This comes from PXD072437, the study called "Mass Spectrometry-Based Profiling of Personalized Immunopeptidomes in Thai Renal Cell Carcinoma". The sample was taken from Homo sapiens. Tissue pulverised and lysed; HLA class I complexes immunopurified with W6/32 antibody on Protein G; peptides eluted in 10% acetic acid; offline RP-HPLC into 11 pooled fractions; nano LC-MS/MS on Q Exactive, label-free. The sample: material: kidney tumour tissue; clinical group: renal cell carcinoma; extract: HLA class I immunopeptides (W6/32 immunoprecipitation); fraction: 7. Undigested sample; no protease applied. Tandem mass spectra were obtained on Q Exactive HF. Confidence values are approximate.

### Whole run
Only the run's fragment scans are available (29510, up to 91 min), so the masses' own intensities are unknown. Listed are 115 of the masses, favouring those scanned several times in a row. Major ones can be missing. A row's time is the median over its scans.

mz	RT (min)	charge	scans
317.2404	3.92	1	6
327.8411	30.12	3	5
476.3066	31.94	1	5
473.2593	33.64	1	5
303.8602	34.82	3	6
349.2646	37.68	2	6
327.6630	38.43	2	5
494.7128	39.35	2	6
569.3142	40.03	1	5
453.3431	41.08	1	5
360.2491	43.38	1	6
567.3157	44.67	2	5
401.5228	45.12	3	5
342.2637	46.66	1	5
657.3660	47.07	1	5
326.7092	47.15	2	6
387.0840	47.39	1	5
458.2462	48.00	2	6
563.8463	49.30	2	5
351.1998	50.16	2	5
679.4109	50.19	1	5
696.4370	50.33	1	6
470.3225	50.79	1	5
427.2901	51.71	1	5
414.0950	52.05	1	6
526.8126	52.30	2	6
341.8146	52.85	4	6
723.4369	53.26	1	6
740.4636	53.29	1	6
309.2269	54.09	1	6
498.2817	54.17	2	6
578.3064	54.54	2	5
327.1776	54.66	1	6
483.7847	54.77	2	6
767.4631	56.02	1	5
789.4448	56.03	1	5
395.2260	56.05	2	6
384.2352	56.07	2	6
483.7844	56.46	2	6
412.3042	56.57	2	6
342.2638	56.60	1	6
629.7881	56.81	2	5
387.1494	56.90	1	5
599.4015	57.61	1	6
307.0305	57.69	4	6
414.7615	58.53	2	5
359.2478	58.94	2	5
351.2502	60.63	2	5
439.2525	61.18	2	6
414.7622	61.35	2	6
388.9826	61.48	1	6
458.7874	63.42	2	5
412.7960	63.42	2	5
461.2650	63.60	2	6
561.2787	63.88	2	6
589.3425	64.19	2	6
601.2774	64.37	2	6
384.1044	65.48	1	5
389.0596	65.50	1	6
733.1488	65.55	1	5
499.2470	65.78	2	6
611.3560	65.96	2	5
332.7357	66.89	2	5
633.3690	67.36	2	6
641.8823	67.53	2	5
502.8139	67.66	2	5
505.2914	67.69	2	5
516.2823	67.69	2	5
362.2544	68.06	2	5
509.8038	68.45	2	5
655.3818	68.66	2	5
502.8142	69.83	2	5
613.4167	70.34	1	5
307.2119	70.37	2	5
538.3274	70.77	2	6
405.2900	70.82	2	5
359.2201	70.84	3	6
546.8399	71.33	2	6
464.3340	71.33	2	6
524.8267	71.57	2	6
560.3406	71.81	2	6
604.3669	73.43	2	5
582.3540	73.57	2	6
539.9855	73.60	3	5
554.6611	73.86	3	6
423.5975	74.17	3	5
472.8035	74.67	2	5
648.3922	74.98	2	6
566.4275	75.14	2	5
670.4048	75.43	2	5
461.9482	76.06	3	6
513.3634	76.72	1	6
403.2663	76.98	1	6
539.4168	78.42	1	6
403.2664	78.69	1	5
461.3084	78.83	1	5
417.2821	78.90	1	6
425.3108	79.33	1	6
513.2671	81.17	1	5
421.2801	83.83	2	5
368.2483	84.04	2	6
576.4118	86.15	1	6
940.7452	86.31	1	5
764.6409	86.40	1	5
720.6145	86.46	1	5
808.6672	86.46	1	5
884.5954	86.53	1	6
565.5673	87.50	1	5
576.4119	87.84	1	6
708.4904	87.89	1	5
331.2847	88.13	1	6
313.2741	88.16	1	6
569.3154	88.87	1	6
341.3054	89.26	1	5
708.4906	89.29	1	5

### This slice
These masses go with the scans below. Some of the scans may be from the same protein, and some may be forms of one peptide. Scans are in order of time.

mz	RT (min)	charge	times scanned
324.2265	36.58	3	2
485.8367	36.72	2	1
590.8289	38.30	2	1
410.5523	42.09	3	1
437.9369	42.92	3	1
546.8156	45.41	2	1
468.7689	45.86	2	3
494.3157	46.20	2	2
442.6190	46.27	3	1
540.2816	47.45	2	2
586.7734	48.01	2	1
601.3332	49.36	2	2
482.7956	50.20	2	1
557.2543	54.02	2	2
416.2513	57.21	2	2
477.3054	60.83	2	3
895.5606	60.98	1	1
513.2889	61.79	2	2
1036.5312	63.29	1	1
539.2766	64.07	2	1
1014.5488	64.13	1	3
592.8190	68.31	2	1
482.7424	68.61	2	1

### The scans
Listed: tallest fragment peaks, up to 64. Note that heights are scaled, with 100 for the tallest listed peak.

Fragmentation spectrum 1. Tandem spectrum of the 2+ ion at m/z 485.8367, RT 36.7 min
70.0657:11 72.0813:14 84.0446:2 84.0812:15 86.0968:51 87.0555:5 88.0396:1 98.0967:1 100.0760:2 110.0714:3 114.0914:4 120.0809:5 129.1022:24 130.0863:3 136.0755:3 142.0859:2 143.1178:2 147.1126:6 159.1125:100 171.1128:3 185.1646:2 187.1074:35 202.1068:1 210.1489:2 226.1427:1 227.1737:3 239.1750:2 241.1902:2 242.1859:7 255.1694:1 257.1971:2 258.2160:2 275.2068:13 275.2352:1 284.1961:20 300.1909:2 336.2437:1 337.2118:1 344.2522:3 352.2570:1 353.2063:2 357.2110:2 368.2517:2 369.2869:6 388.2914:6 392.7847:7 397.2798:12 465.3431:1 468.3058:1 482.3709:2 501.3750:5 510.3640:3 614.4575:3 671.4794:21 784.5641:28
Assigned peaks:
147.1126: y1
275.2068: y2
388.2914: y3
501.3750: y4
614.4575: y5
671.4794: y6
336.2437: y6(2+)
784.5641: y7
392.7847: y7(2+)
187.1074: b2
300.1909: b3
357.2110: b4
129.1022: y1-18
130.0863: y1-17
257.1971: y2-18
159.1125: a2
143.1178: internal-LG-28
171.1128: internal-LG
227.1737: internal-LL
242.1859: internal-LK
284.1961: internal-LGL
397.2798: internal-LGLL
72.0813: immonium V
84.0812: immonium K-17
86.0968: immonium L/I
Best hit: SVLGLLLKK - 99%
From: Dual specificity protein phosphatase 6 (DUSP6, Q16828)

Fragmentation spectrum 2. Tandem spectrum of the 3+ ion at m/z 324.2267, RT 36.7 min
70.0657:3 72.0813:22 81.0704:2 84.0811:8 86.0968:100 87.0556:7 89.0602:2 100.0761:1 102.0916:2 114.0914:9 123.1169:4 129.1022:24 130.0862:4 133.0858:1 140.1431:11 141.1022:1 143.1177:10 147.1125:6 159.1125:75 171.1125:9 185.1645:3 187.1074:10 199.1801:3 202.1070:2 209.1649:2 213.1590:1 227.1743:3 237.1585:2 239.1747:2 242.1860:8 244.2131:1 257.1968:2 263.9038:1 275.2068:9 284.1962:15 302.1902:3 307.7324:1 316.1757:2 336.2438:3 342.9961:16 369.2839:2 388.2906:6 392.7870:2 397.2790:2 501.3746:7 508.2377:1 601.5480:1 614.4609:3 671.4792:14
The same neutral mass as scan 1, at another charge and at about the same time. Shared peaks include that scan's y1, y2, y3, y4, y5, y6, y6(2+) and y7(2+).
Assigned peaks:
147.1125: y1
275.2068: y2
388.2906: y3
501.3746: y4
614.4609: y5
307.7324: y5(2+)
671.4792: y6
336.2438: y6(2+)
392.7870: y7(2+)
187.1074: b2
129.1022: y1-18
130.0862: y1-17
257.1968: y2-18
159.1125: a2
143.1177: internal-LG-28
171.1125: internal-LG
185.1645: internal-VL-28
199.1801: internal-LL-28
213.1590: internal-VL
227.1743: internal-LL
242.1860: internal-LK
284.1962: internal-LGL
397.2790: internal-LGLL
72.0813: immonium V
84.0811: immonium K-17
86.0968: immonium L/I
Best hit: SVLGLLLKK - 99%
From: Dual specificity protein phosphatase 6 (DUSP6, Q16828)

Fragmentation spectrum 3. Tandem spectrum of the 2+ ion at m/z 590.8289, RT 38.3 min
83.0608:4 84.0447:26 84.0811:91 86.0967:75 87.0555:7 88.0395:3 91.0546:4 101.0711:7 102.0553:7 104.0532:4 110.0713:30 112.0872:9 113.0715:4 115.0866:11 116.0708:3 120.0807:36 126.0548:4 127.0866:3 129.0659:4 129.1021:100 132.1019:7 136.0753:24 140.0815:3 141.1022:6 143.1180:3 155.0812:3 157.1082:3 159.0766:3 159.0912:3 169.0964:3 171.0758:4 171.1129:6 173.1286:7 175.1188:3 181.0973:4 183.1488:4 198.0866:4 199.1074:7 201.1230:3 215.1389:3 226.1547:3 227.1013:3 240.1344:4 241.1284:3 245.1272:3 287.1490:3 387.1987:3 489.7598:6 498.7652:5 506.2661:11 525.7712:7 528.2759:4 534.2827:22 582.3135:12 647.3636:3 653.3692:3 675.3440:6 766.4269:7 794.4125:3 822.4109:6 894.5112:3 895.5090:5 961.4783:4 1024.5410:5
Assigned peaks:
132.1019: y1
653.3692: y5
895.5090: y7
1024.5410: y8
528.2759: b4
675.3440: b5
822.4109: b6
489.7598: b7(2+)
961.4783: b7-17
387.1987: a3
794.4125: a6
582.3135: precursor-17(2+)
84.0447: immonium E-18
86.0967: immonium L/I
102.0553: immonium E
112.0872: immonium R-17
120.0807: immonium F
Best hit: REELFFRAL - 99%
From: Phospholipid-transporting ATPase IH (ATP11A, P98196)

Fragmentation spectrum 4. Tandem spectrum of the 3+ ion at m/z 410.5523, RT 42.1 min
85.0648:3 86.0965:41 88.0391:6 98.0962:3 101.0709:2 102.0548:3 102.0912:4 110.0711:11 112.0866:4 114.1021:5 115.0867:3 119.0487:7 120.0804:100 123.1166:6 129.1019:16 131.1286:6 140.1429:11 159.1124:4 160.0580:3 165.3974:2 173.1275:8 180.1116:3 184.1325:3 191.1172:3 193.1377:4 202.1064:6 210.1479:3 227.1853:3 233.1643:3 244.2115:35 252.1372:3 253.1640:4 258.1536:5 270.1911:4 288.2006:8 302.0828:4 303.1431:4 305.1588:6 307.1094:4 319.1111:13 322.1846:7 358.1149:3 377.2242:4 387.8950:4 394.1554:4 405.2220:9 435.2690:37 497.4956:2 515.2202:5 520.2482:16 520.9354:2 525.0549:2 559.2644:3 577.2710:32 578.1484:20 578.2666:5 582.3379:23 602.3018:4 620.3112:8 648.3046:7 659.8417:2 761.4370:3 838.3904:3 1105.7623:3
Assigned peaks:
322.1846: y2
435.2690: y3
582.3379: y4
258.1536: b2
405.2220: b3
520.2482: b4
577.2710: b5
648.3046: b6
305.1588: y2-17
559.2644: b5-18
377.2242: a3
620.3112: a6
270.1911: internal-LR
86.0965: immonium L/I
88.0391: immonium D
112.0866: immonium R-17
120.0804: immonium F
Best hit: RTFDGAFLRF - 99%
From: Alpha-tectorin (TECTA, O75443)

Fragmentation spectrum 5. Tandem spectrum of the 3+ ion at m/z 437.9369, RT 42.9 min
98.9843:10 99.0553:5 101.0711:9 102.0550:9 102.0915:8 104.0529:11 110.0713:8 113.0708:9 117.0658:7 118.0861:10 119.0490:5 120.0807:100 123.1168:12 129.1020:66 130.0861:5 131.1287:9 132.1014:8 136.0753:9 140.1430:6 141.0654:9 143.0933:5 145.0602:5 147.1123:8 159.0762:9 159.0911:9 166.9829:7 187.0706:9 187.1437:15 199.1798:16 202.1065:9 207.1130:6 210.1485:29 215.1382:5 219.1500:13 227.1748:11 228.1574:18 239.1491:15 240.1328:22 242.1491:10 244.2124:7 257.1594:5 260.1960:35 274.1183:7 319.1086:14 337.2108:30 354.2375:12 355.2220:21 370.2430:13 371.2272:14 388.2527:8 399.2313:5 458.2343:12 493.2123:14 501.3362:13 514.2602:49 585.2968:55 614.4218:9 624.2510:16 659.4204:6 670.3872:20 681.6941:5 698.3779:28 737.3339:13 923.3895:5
Assigned peaks:
132.1014: y1
260.1960: y2
388.2527: y3
501.3362: y4
614.4218: y5
399.2313: b3
514.2602: b4
585.2968: b5
698.3779: b6
370.2430: y3-18
371.2272: y3-17
670.3872: a6
101.0711: immonium Q
102.0550: immonium E
Best hit: RELDALLIQKL - 99%
From: Protein PRR14L (PRR14L, Q5THK1)

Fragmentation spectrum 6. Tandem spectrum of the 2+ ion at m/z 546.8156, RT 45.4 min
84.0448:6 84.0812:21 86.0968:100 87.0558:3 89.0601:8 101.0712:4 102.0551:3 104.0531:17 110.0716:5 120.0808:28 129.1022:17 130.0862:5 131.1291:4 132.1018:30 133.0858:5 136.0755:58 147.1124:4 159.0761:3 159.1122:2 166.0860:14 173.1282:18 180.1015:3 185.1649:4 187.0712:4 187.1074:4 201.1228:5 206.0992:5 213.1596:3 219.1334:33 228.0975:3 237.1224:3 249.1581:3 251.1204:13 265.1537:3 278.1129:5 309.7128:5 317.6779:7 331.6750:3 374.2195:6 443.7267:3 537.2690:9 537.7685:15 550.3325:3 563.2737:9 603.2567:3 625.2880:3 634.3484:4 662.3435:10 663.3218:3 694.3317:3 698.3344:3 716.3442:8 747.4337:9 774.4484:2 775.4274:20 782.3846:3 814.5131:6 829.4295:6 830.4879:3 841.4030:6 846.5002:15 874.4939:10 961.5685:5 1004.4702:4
Assigned peaks:
132.1018: y1
219.1334: y2
814.5131: y7
563.2737: b4
662.3435: b5
331.6750: b5(2+)
775.4274: b6
874.4939: b7
201.1228: y2-18
251.1204: a2
634.3484: a5
747.4337: a6
846.5002: a7
159.1122: internal-VS-28
185.1649: internal-VL-28
187.1074: internal-VS
213.1596: internal-VL
84.0448: immonium Q-17
86.0968: immonium L/I
101.0712: immonium Q
104.0531: immonium M
120.0808: immonium F
Best hit: MFQRVLVSL - 99%
From: Annexin A4 (ANXA4, P09525)

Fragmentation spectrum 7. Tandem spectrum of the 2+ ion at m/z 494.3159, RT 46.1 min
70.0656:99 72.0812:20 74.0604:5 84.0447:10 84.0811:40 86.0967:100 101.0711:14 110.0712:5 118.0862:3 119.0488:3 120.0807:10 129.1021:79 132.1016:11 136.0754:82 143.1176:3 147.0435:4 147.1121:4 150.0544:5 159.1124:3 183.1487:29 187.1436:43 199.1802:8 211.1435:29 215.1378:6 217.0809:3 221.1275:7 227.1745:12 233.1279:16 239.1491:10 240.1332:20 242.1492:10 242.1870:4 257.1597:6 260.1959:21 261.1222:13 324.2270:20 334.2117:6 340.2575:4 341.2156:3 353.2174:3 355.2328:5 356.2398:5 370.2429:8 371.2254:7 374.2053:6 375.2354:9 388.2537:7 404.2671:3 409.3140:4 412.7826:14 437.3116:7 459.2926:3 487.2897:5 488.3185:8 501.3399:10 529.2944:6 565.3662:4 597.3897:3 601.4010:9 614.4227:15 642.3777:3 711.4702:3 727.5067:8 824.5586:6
Assigned peaks:
132.1016: y1
260.1959: y2
388.2537: y3
501.3399: y4
614.4227: y5
727.5067: y6
824.5586: y7
412.7826: y7(2+)
261.1222: b2
374.2053: b3
487.2897: b4
242.1870: y2-18
370.2429: y3-18
371.2254: y3-17
597.3897: y5-17
404.2671: y7-17(2+)
233.1279: a2
459.2926: a4
183.1487: internal-PL-28
199.1802: internal-LL-28
211.1435: internal-PL
227.1745: internal-LL
242.1492: internal-LQ
257.1597: internal-QK
324.2270: internal-PLL
340.2575: internal-LLL
355.2328: internal-LLQ
437.3116: internal-PLLL
565.3662: internal-PLLLQ
70.0656: immonium P
84.0447: immonium Q-17
84.0811: immonium K-17
86.0967: immonium L/I
101.0711: immonium Q
136.0754: immonium Y
Best hit: YPLLLQKI - 99%
From: Rho guanine nucleotide exchange factor 37 (ARHGEF37, A1IGU5)

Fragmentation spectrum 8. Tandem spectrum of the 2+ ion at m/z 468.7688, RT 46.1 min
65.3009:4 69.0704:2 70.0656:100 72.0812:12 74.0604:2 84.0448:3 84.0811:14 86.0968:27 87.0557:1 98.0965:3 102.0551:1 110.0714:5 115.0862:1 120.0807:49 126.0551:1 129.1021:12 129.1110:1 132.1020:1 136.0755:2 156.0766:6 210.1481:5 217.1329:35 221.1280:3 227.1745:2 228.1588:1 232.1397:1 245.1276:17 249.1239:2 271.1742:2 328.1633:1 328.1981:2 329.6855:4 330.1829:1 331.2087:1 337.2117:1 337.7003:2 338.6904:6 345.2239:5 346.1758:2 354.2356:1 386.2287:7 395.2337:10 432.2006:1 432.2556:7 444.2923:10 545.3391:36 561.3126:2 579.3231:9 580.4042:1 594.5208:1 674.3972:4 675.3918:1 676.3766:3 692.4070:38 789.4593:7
Assigned peaks:
132.1020: y1
345.2239: y3
444.2923: y4
545.3391: y5
692.4070: y6
789.4593: y7
395.2337: y7(2+)
245.1276: b2
271.1742: y2-17
328.1981: y3-17
674.3972: y6-18
337.7003: y6-18(2+)
386.2287: y7-18(2+)
217.1329: a2
221.1280: internal-FT-28
249.1239: internal-FT
328.1633: internal-PFT-18
346.1758: internal-PFT
70.0656: immonium P
72.0812: immonium V
74.0604: immonium T
86.0968: immonium L/I
120.0807: immonium F
Best hit: FPFTVGRI - 99%
From: 2-amino-3-carboxymuconate-6-semialdehyde decarboxylase (ACMSD, Q8TDX5)

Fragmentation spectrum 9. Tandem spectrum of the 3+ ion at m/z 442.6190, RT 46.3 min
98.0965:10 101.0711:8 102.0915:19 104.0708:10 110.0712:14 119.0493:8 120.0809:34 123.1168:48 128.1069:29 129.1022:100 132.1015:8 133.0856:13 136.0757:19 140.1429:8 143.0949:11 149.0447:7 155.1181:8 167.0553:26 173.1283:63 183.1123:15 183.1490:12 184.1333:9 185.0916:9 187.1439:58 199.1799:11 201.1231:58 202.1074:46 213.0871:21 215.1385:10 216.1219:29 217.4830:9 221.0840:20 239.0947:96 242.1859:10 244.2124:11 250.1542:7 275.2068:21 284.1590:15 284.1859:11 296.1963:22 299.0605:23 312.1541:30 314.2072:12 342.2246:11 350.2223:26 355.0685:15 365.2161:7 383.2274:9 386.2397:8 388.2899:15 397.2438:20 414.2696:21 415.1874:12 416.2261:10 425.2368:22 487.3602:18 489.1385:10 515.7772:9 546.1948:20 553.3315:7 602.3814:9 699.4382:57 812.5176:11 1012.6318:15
Assigned peaks:
275.2068: y2
388.2899: y3
487.3602: y4
602.3814: y5
699.4382: y6
350.2223: y6(2+)
812.5176: y7
1012.6318: y9
201.1231: b2
314.2072: b3
129.1022: y1-18
183.1123: b2-18
296.1963: b3-18
383.2274: b4-18
173.1283: a2
312.1541: internal-PDV
425.2368: internal-LPDV
553.3315: internal-PDVLK
Best hit: VTISLLPDVLKK - 99%
From: Phospholipid-transporting ATPase IH (ATP11A, P98196)

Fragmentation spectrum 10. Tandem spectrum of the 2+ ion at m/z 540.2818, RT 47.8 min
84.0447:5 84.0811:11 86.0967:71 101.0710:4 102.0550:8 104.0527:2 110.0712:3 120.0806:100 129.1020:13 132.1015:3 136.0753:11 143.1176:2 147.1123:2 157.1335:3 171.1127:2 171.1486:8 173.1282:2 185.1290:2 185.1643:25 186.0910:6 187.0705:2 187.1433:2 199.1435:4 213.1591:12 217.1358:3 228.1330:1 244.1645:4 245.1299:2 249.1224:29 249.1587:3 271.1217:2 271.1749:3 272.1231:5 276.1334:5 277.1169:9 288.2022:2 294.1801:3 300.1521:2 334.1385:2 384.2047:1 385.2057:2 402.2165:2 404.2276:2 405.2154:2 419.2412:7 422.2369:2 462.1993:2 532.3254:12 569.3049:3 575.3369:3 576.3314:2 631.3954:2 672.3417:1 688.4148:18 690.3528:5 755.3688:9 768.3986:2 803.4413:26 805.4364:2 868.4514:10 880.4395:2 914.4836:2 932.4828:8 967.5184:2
Assigned peaks:
132.1015: y1
288.2022: y2
419.2412: y3
532.3254: y4
631.3954: y5
688.4148: y6
803.4413: y7
932.4828: y8
277.1169: b2
271.1749: y2-17
402.2165: y3-17
249.1224: a2
185.1643: internal-VL-28
213.1591: internal-VL
217.1358: internal-LM-28
245.1299: internal-LM
272.1231: internal-DGV
385.2057: internal-DGVL
84.0447: immonium E-18
86.0967: immonium L/I
102.0550: immonium E
104.0527: immonium M
120.0806: immonium F
Best hit: FEDGVLMRL - 99%
From: Serine/threonine-protein kinase ATR (ATR, Q13535)

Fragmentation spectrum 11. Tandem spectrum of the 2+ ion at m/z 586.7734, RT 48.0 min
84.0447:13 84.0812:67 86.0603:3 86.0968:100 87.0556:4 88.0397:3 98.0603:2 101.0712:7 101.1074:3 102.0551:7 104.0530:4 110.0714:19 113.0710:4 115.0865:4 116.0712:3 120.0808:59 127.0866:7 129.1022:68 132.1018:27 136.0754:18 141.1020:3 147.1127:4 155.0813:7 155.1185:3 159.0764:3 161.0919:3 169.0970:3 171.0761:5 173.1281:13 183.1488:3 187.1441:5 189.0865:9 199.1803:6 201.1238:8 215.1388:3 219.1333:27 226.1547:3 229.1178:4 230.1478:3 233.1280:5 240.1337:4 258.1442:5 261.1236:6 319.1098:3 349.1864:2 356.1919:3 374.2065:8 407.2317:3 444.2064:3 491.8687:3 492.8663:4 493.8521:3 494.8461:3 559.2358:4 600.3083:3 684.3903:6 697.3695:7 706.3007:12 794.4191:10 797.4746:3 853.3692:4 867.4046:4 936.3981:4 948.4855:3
Assigned peaks:
132.1018: y1
219.1333: y2
258.1442: b2
444.2064: b4
559.2358: b5
706.3007: b6
853.3692: b7
201.1238: y2-18
240.1337: b2-18
936.3981: b8-18
101.1074: a1
230.1478: a2
161.0919: internal-TS-28
171.0761: internal-TS-18
189.0865: internal-TS
84.0447: immonium E-18
84.0812: immonium K-17
86.0968: immonium L/I
88.0397: immonium D
102.0551: immonium E
120.0808: immonium F
Best hit: KEADDFFTSL - 90%
From: Angiotensin-converting enzyme (ACE, P12821)

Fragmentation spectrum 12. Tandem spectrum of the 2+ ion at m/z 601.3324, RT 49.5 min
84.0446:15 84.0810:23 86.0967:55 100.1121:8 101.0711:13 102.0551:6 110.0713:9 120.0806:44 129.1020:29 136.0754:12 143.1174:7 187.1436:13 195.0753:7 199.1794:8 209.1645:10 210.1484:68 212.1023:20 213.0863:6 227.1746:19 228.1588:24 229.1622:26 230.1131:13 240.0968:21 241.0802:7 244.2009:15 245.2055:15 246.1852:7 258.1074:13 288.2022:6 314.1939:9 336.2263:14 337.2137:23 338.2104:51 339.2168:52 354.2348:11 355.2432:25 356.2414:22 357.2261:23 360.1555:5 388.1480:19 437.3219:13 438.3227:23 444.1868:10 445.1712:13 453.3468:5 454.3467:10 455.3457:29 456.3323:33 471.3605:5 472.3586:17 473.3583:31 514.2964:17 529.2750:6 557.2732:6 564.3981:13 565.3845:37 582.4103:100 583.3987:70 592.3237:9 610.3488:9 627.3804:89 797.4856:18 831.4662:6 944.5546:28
Assigned peaks:
288.2022: y2
627.3804: y5
314.1939: y5(2+)
797.4856: y7
944.5546: y8
258.1074: b2
610.3488: y5-17
240.0968: b2-18
241.0802: b2-17
388.1480: b3-17
444.1868: b4-18
445.1712: b4-17
557.2732: b5-18
101.0711: a1
230.1131: a2
592.3237: precursor-18(2+)
84.0446: immonium E-18
86.0967: immonium L/I
102.0551: immonium E
120.0806: immonium F
Best hit: QEFGIPIERL - 90%
From: Alanine--tRNA ligase, cytoplasmic (AARS1, P49588)

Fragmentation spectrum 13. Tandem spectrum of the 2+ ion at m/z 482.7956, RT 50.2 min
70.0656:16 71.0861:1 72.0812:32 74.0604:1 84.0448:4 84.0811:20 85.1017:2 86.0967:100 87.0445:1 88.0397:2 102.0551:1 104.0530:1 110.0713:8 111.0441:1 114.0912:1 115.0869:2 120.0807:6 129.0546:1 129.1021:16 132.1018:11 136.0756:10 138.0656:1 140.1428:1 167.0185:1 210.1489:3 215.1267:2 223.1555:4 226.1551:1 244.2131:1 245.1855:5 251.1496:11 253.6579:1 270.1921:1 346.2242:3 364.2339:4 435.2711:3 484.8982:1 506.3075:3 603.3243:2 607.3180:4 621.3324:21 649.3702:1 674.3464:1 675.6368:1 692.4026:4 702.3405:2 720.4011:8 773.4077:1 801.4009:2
Assigned peaks:
132.1018: y1
245.1855: y2
251.1496: b2
364.2339: b3
435.2711: b4
506.3075: b5
253.6579: b5(2+)
621.3324: b6
720.4011: b7
114.0912: y1-18
346.2242: b3-18
603.3243: b6-18
223.1555: a2
692.4026: a7
72.0812: immonium V
86.0967: immonium L/I
88.0397: immonium D
110.0713: immonium H
Best hit: HLLAADVLL - 99%
From: WD repeat and FYVE domain-containing protein 3 (WDFY3, Q8IZQ1)

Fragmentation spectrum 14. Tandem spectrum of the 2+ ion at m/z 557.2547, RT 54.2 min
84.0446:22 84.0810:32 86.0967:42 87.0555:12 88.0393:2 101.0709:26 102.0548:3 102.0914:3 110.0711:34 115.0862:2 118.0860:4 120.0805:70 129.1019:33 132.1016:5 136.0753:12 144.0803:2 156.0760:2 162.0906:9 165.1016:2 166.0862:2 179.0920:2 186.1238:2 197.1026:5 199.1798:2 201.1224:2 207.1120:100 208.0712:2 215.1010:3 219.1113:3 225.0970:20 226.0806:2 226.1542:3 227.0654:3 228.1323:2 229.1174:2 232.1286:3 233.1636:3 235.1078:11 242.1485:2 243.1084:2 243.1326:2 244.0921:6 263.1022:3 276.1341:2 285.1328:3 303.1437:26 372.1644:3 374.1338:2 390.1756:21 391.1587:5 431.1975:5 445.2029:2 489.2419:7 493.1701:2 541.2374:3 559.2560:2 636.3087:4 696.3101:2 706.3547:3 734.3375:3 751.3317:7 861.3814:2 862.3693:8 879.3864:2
Assigned peaks:
166.0862: y1
303.1437: y2
390.1756: y3
489.2419: y4
636.3087: y5
751.3317: y6
879.3864: y7
235.1078: b2
285.1328: y2-18
372.1644: y3-18
861.3814: y7-18
862.3693: y7-17
431.1975: y7-18(2+)
207.1120: a2
197.1026: internal-SH-28
225.0970: internal-SH
244.0921: internal-QD
263.1022: internal-DF
276.1341: internal-FQ
391.1587: internal-FQD
84.0446: immonium Q-17
88.0393: immonium D
101.0709: immonium Q
110.0711: immonium H
120.0805: immonium F
Best hit: SFQDFVSHF - 99%
From: Unconventional myosin-IXa (MYO9A, B2RTY4)

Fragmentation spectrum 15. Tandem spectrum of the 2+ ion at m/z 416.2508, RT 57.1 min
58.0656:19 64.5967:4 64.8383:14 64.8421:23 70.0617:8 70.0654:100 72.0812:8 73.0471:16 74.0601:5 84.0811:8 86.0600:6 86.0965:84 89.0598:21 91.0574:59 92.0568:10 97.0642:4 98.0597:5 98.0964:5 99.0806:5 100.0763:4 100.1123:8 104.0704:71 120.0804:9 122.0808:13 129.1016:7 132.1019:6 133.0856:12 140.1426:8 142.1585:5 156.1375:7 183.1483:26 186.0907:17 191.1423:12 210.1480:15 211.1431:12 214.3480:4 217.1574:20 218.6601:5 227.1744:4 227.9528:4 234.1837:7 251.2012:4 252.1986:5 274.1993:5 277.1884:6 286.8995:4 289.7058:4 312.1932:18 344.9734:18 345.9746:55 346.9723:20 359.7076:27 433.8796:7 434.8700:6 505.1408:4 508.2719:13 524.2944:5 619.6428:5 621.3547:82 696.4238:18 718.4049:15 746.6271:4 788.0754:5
Assigned peaks: -
Best hit: unknown

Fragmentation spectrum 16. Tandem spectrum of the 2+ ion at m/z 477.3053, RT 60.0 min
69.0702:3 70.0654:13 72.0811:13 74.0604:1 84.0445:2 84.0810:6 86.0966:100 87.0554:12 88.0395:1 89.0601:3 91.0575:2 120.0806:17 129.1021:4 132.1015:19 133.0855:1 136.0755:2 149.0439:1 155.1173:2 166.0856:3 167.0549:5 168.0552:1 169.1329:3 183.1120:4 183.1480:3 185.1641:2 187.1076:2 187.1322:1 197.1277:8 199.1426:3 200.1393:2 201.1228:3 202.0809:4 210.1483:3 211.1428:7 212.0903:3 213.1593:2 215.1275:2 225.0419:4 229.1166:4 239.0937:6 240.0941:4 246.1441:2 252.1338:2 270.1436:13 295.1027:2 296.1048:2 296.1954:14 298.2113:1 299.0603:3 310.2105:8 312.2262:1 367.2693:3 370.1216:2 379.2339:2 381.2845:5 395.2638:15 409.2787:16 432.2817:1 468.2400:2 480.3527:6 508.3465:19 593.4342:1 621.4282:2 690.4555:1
Assigned peaks:
132.1015: y1
246.1441: y2
211.1428: b2
310.2105: b3
409.2787: b4
508.3465: b5
621.4282: b6
229.1166: y2-17
690.4555: b7-18
183.1480: a2
381.2845: a4
480.3527: a5
593.4342: a6
169.1329: internal-PV-28
183.1120: internal-IS-18
185.1641: internal-VI-28
197.1277: internal-PV
199.1426: internal-VV
201.1228: internal-IS
202.0809: internal-SN
213.1593: internal-VI
296.1954: internal-PVV
298.2113: internal-VVV
312.2262: internal-VVI
395.2638: internal-PVVV
70.0654: immonium P
72.0811: immonium V
86.0966: immonium L/I
87.0554: immonium N
Best hit: LPVVVISNI - 99%
From: Signal transducer and activator of transcription 3 (STAT3, P40763)

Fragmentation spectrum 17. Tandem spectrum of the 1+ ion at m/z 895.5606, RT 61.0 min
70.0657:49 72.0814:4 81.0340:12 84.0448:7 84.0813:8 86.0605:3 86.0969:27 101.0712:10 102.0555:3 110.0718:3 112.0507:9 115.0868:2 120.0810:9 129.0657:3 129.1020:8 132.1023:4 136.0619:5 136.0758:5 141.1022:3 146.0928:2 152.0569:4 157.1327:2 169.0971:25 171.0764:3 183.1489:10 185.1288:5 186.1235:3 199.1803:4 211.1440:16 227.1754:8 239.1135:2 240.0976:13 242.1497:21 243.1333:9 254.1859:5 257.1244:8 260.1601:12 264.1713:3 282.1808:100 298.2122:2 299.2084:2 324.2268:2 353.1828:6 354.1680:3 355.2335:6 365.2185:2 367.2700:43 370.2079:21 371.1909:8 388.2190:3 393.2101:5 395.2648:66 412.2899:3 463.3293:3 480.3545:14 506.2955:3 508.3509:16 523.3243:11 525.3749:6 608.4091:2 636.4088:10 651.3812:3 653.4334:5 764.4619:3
Assigned peaks:
132.1023: y1
260.1601: y2
388.2190: y3
211.1440: b2
282.1808: b3
395.2648: b4
508.3509: b5
636.4088: b6
764.4619: b7
242.1497: y2-18
370.2079: y3-18
183.1489: a2
254.1859: a3
367.2700: a4
480.3545: a5
608.4091: a6
141.1022: internal-PA-28
157.1327: internal-AL-28
169.0971: internal-PA
185.1288: internal-AL
199.1803: internal-LL-28
227.1754: internal-LL
257.1244: internal-QQ
298.2122: internal-ALL
355.2335: internal-LLQ
523.3243: internal-PALLQ
651.3812: internal-PALLQQ
70.0657: immonium P
84.0448: immonium Q-17
86.0969: immonium L/I
101.0712: immonium Q
Best hit: LPALLQQL - 50%; alternatively LPALLQQI - 50%
Leucine and isoleucine cannot be told apart here.
From: UV excision repair protein RAD23 homolog A (RAD23A, P54725) (or a close relative)

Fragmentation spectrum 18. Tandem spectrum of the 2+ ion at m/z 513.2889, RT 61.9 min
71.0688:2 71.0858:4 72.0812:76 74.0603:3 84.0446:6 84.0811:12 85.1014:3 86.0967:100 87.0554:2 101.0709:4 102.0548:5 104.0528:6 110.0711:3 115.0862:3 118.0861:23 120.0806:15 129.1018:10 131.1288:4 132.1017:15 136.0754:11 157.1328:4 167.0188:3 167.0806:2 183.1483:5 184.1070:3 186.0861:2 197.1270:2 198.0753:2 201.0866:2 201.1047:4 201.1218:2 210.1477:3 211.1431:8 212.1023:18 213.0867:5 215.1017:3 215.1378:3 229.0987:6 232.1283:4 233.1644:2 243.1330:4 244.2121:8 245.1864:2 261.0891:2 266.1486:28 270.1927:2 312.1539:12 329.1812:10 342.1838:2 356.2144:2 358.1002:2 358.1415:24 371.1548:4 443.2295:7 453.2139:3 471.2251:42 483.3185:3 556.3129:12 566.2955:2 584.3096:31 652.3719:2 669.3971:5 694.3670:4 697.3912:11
Assigned peaks:
118.0861: y1
232.1283: y2
329.1812: y3
211.1431: b2
342.1838: b3
471.2251: b4
584.3096: b5
697.3912: b6
215.1017: y2-17
312.1539: y3-17
453.2139: b4-18
566.2955: b5-18
183.1483: a2
443.2295: a4
556.3129: a5
669.3971: a6
184.1070: internal-PN-28
201.1047: internal-PM-28
212.1023: internal-PN
215.1378: internal-EI-28
229.0987: internal-PM
243.1330: internal-EI
261.0891: internal-ME
356.2144: internal-EIL
358.1415: internal-PME
72.0812: immonium V
84.0446: immonium E-18
86.0967: immonium L/I
87.0554: immonium N
102.0548: immonium E
104.0528: immonium M
Best hit: IPMEILPNV - 98%
From: Glycerol kinase (GK, P32189)

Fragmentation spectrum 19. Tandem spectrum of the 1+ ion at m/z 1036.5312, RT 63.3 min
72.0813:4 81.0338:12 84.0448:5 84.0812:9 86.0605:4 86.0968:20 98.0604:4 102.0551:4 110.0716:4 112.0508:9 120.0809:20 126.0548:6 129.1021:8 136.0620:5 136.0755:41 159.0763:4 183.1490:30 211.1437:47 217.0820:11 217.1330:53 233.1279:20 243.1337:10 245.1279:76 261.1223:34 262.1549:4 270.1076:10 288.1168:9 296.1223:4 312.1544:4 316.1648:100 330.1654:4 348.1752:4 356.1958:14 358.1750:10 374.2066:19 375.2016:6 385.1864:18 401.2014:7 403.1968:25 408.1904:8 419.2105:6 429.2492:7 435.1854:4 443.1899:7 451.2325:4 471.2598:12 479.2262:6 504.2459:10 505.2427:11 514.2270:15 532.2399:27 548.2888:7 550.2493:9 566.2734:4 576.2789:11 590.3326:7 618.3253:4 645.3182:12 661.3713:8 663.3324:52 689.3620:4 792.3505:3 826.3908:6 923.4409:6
Assigned peaks:
348.1752: y3
419.2105: y4
566.2734: y5
663.3324: y6
826.3908: y7
923.4409: y8
211.1437: b2
374.2066: b3
471.2598: b4
618.3253: b5
689.3620: b6
243.1337: y2-18
330.1654: y3-18
401.2014: y4-18
645.3182: y6-18
183.1490: a2
590.3326: a5
661.3713: a6
270.1076: internal-ASE-18
288.1168: internal-ASE
316.1648: internal-PFA
358.1750: internal-PYP
403.1968: internal-PFAS
408.1904: internal-YPF
435.1854: internal-FASE
479.2262: internal-YPFA
505.2427: internal-PYPF
532.2399: internal-PFASE
576.2789: internal-PYPFA
84.0448: immonium E-18
86.0968: immonium L/I
102.0551: immonium E
120.0809: immonium F
136.0755: immonium Y
Best hit: LPYPFASEI - 99%
From: Large ribosomal subunit protein uL1m (MRPL1, Q9BYD6)

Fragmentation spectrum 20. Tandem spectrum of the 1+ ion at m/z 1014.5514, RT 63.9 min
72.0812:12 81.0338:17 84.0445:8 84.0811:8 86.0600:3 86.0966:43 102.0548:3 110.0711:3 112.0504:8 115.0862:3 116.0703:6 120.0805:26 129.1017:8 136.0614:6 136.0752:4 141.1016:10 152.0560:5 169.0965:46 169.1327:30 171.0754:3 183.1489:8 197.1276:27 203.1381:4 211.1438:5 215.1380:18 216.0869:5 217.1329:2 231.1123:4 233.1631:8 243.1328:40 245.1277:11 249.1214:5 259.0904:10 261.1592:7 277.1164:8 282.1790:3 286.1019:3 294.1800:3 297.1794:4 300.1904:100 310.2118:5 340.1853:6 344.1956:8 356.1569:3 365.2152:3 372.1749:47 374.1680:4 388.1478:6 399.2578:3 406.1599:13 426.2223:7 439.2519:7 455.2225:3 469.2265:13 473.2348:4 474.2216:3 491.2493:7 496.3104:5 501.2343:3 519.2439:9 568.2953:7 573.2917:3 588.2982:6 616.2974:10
Assigned peaks:
203.1381: y2
300.1904: y3
399.2578: y4
496.3104: y5
243.1328: b2
372.1749: b3
519.2439: b4
616.2974: b5
282.1790: y3-18
501.2343: b4-18
215.1380: a2
491.2493: a4
588.2982: a5
141.1016: internal-PA-28
169.0965: internal-PA
169.1327: internal-PV-28
197.1276: internal-PV
217.1329: internal-FP-28
245.1277: internal-FP
249.1214: internal-EF-28
259.0904: internal-EE
277.1164: internal-EF
294.1800: internal-PVP
344.1956: internal-FPV
356.1569: internal-EFP-18
365.2152: internal-PVPA
374.1680: internal-EFP
388.1478: internal-EEF-18
406.1599: internal-EEF
473.2348: internal-EFPV
72.0812: immonium V
84.0445: immonium E-18
86.0966: immonium L/I
102.0548: immonium E
120.0805: immonium F
Best hit: IEEFPVPAL - 99%
From: Methylated-DNA--protein-cysteine methyltransferase (MGMT, P16455)

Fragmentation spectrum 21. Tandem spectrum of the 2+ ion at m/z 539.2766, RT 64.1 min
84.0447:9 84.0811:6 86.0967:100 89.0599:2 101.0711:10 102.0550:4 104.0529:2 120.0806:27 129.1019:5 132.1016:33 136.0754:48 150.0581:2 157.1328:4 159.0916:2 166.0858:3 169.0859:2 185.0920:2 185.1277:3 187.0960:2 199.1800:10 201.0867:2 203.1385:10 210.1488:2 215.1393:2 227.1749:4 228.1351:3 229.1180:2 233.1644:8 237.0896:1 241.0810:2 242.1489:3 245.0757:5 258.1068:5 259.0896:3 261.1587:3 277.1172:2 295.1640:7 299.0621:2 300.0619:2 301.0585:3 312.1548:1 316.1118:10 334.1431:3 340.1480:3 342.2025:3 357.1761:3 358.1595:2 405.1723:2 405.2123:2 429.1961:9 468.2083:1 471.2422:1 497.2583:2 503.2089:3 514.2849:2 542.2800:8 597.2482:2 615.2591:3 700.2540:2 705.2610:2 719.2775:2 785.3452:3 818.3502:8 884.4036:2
Assigned peaks:
132.1016: y1
203.1385: y2
259.0896: b2
358.1595: b3
615.2591: b5
185.1277: y2-18
241.0810: b2-18
340.1480: b3-18
468.2083: b4-18
597.2482: b5-18
102.0550: a1
228.1351: internal-VQ
229.1180: internal-EV
233.1644: internal-FL-28
258.1068: internal-QE
261.1587: internal-FL
277.1172: internal-EF
357.1761: internal-EVQ
405.1723: internal-QEF
84.0447: immonium E-18
86.0967: immonium L/I
101.0711: immonium Q
120.0806: immonium F
Best hit: EEVQEFLAL - 99%
From: Sorting nexin-19 (SNX19, Q92543)

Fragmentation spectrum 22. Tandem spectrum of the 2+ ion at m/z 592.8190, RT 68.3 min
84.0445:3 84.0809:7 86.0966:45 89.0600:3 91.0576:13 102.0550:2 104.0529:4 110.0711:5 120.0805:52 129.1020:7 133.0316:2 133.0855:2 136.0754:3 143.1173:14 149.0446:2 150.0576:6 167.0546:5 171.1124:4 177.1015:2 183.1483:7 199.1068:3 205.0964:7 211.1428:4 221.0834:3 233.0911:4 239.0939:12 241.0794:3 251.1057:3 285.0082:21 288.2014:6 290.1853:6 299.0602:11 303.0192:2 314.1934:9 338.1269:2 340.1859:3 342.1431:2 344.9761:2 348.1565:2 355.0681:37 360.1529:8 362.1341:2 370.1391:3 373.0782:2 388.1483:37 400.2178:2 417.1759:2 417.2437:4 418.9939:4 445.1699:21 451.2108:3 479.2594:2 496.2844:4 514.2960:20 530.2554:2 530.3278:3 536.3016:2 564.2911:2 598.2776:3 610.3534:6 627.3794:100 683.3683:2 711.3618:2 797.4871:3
Compared with scan 12, the neutral mass is about 17.03 Da lighter. Recurring here: that scan's y2, y5, y5(2+) and y7. Moved by the same mass: scan 12's b2 to 241.0794.
Assigned peaks:
288.2014: y2
417.2437: y3
530.3278: y4
627.3794: y5
314.1934: y5(2+)
797.4871: y7
241.0794: b2
388.1483: b3
445.1699: b4
400.2178: y3-17
610.3534: y5-17
370.1391: b3-18
84.0445: a1
360.1529: a3
417.1759: a4
143.1173: internal-GI-28
171.1124: internal-GI
177.1015: internal-FG-28
183.1483: internal-IP-28
205.0964: internal-FG
211.1428: internal-IP
340.1859: internal-PIE
496.2844: internal-PIER
86.0966: immonium L/I
102.0550: immonium E
120.0805: immonium F
Best hit: [Gln->pyro-Glu]-QEFGIPIERL - 99%
From: Alanine--tRNA ligase, cytoplasmic (AARS1, P49588)

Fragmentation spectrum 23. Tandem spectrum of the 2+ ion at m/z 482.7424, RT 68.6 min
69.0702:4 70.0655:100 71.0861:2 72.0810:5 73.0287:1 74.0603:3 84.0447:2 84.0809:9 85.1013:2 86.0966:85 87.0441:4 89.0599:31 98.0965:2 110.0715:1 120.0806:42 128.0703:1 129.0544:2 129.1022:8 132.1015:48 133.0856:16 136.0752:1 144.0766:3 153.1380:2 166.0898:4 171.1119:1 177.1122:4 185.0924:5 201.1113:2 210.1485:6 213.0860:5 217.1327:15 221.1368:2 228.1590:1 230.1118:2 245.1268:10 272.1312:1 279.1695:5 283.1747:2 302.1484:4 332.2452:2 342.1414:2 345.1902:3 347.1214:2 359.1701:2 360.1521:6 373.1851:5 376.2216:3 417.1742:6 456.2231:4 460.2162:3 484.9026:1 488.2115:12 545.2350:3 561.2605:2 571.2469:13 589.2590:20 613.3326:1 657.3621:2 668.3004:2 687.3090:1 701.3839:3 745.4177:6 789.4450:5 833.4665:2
Assigned peaks:
132.1015: y1
279.1695: y2
376.2216: y3
213.0860: b2
360.1521: b3
417.1742: b4
488.2115: b5
589.2590: b6
342.1414: b3-18
571.2469: b6-18
668.3004: b7-18
185.0924: a2
460.2162: a5
561.2605: a6
217.1327: internal-PF-28
230.1118: internal-GAT
245.1268: internal-PF
302.1484: internal-PFG
373.1851: internal-PFGA
70.0655: immonium P
74.0603: immonium T
86.0966: immonium L/I
120.0806: immonium F
Best hit: DPFGATPFI - 99%
From: Diacylglycerol kinase eta (DGKH, Q86XP1)

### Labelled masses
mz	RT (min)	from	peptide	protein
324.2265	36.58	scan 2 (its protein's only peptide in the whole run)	SVLGLLLKK	DUSP6 (rests on one peptide)
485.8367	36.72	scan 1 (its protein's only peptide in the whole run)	SVLGLLLKK	DUSP6 (rests on one peptide)
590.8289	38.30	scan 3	REELFFRAL	ATP11A
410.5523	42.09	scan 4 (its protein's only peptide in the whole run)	RTFDGAFLRF	TECTA (rests on one peptide)
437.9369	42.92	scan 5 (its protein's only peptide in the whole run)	RELDALLIQKL	PRR14L (rests on one peptide)
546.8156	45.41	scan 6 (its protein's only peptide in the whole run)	MFQRVLVSL	ANXA4 (rests on one peptide)
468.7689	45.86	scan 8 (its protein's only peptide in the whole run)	FPFTVGRI	ACMSD (rests on one peptide)
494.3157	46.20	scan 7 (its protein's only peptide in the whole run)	YPLLLQKI	ARHGEF37 (rests on one peptide)
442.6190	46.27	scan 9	VTISLLPDVLKK	ATP11A
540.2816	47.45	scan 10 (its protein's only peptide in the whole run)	FEDGVLMRL	ATR (rests on one peptide)
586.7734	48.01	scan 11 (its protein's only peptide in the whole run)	KEADDFFTSL	ACE (rests on one peptide)
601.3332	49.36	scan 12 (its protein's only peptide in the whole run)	QEFGIPIERL	AARS1 (rests on one peptide)
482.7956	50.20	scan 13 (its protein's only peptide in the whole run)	HLLAADVLL	WDFY3 (rests on one peptide)
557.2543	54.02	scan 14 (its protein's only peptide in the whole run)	SFQDFVSHF	MYO9A (rests on one peptide)
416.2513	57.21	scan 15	unknown	-
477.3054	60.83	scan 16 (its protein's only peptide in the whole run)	LPVVVISNI	STAT3 (rests on one peptide)
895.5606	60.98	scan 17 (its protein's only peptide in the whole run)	LPALLQQL (I or L uncertain)	RAD23A (or a close relative) (rests on one peptide)
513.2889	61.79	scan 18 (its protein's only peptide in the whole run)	IPMEILPNV	GK (rests on one peptide)
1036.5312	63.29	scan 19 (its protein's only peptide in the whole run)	LPYPFASEI	MRPL1 (rests on one peptide)
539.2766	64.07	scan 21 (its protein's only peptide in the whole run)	EEVQEFLAL	SNX19 (rests on one peptide)
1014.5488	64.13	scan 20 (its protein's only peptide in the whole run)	IEEFPVPAL	MGMT (rests on one peptide)
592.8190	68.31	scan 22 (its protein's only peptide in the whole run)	[Gln->pyro-Glu]-QEFGIPIERL	AARS1 (rests on one peptide)
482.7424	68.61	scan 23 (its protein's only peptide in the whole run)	DPFGATPFI	DGKH (rests on one peptide)

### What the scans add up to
- Scans 3 and 9: 2 peptides of Phospholipid-transporting ATPase IH (ATP11A, P98196). These scans cover residues 467-475 and 1083-1094 of its 1134 residues.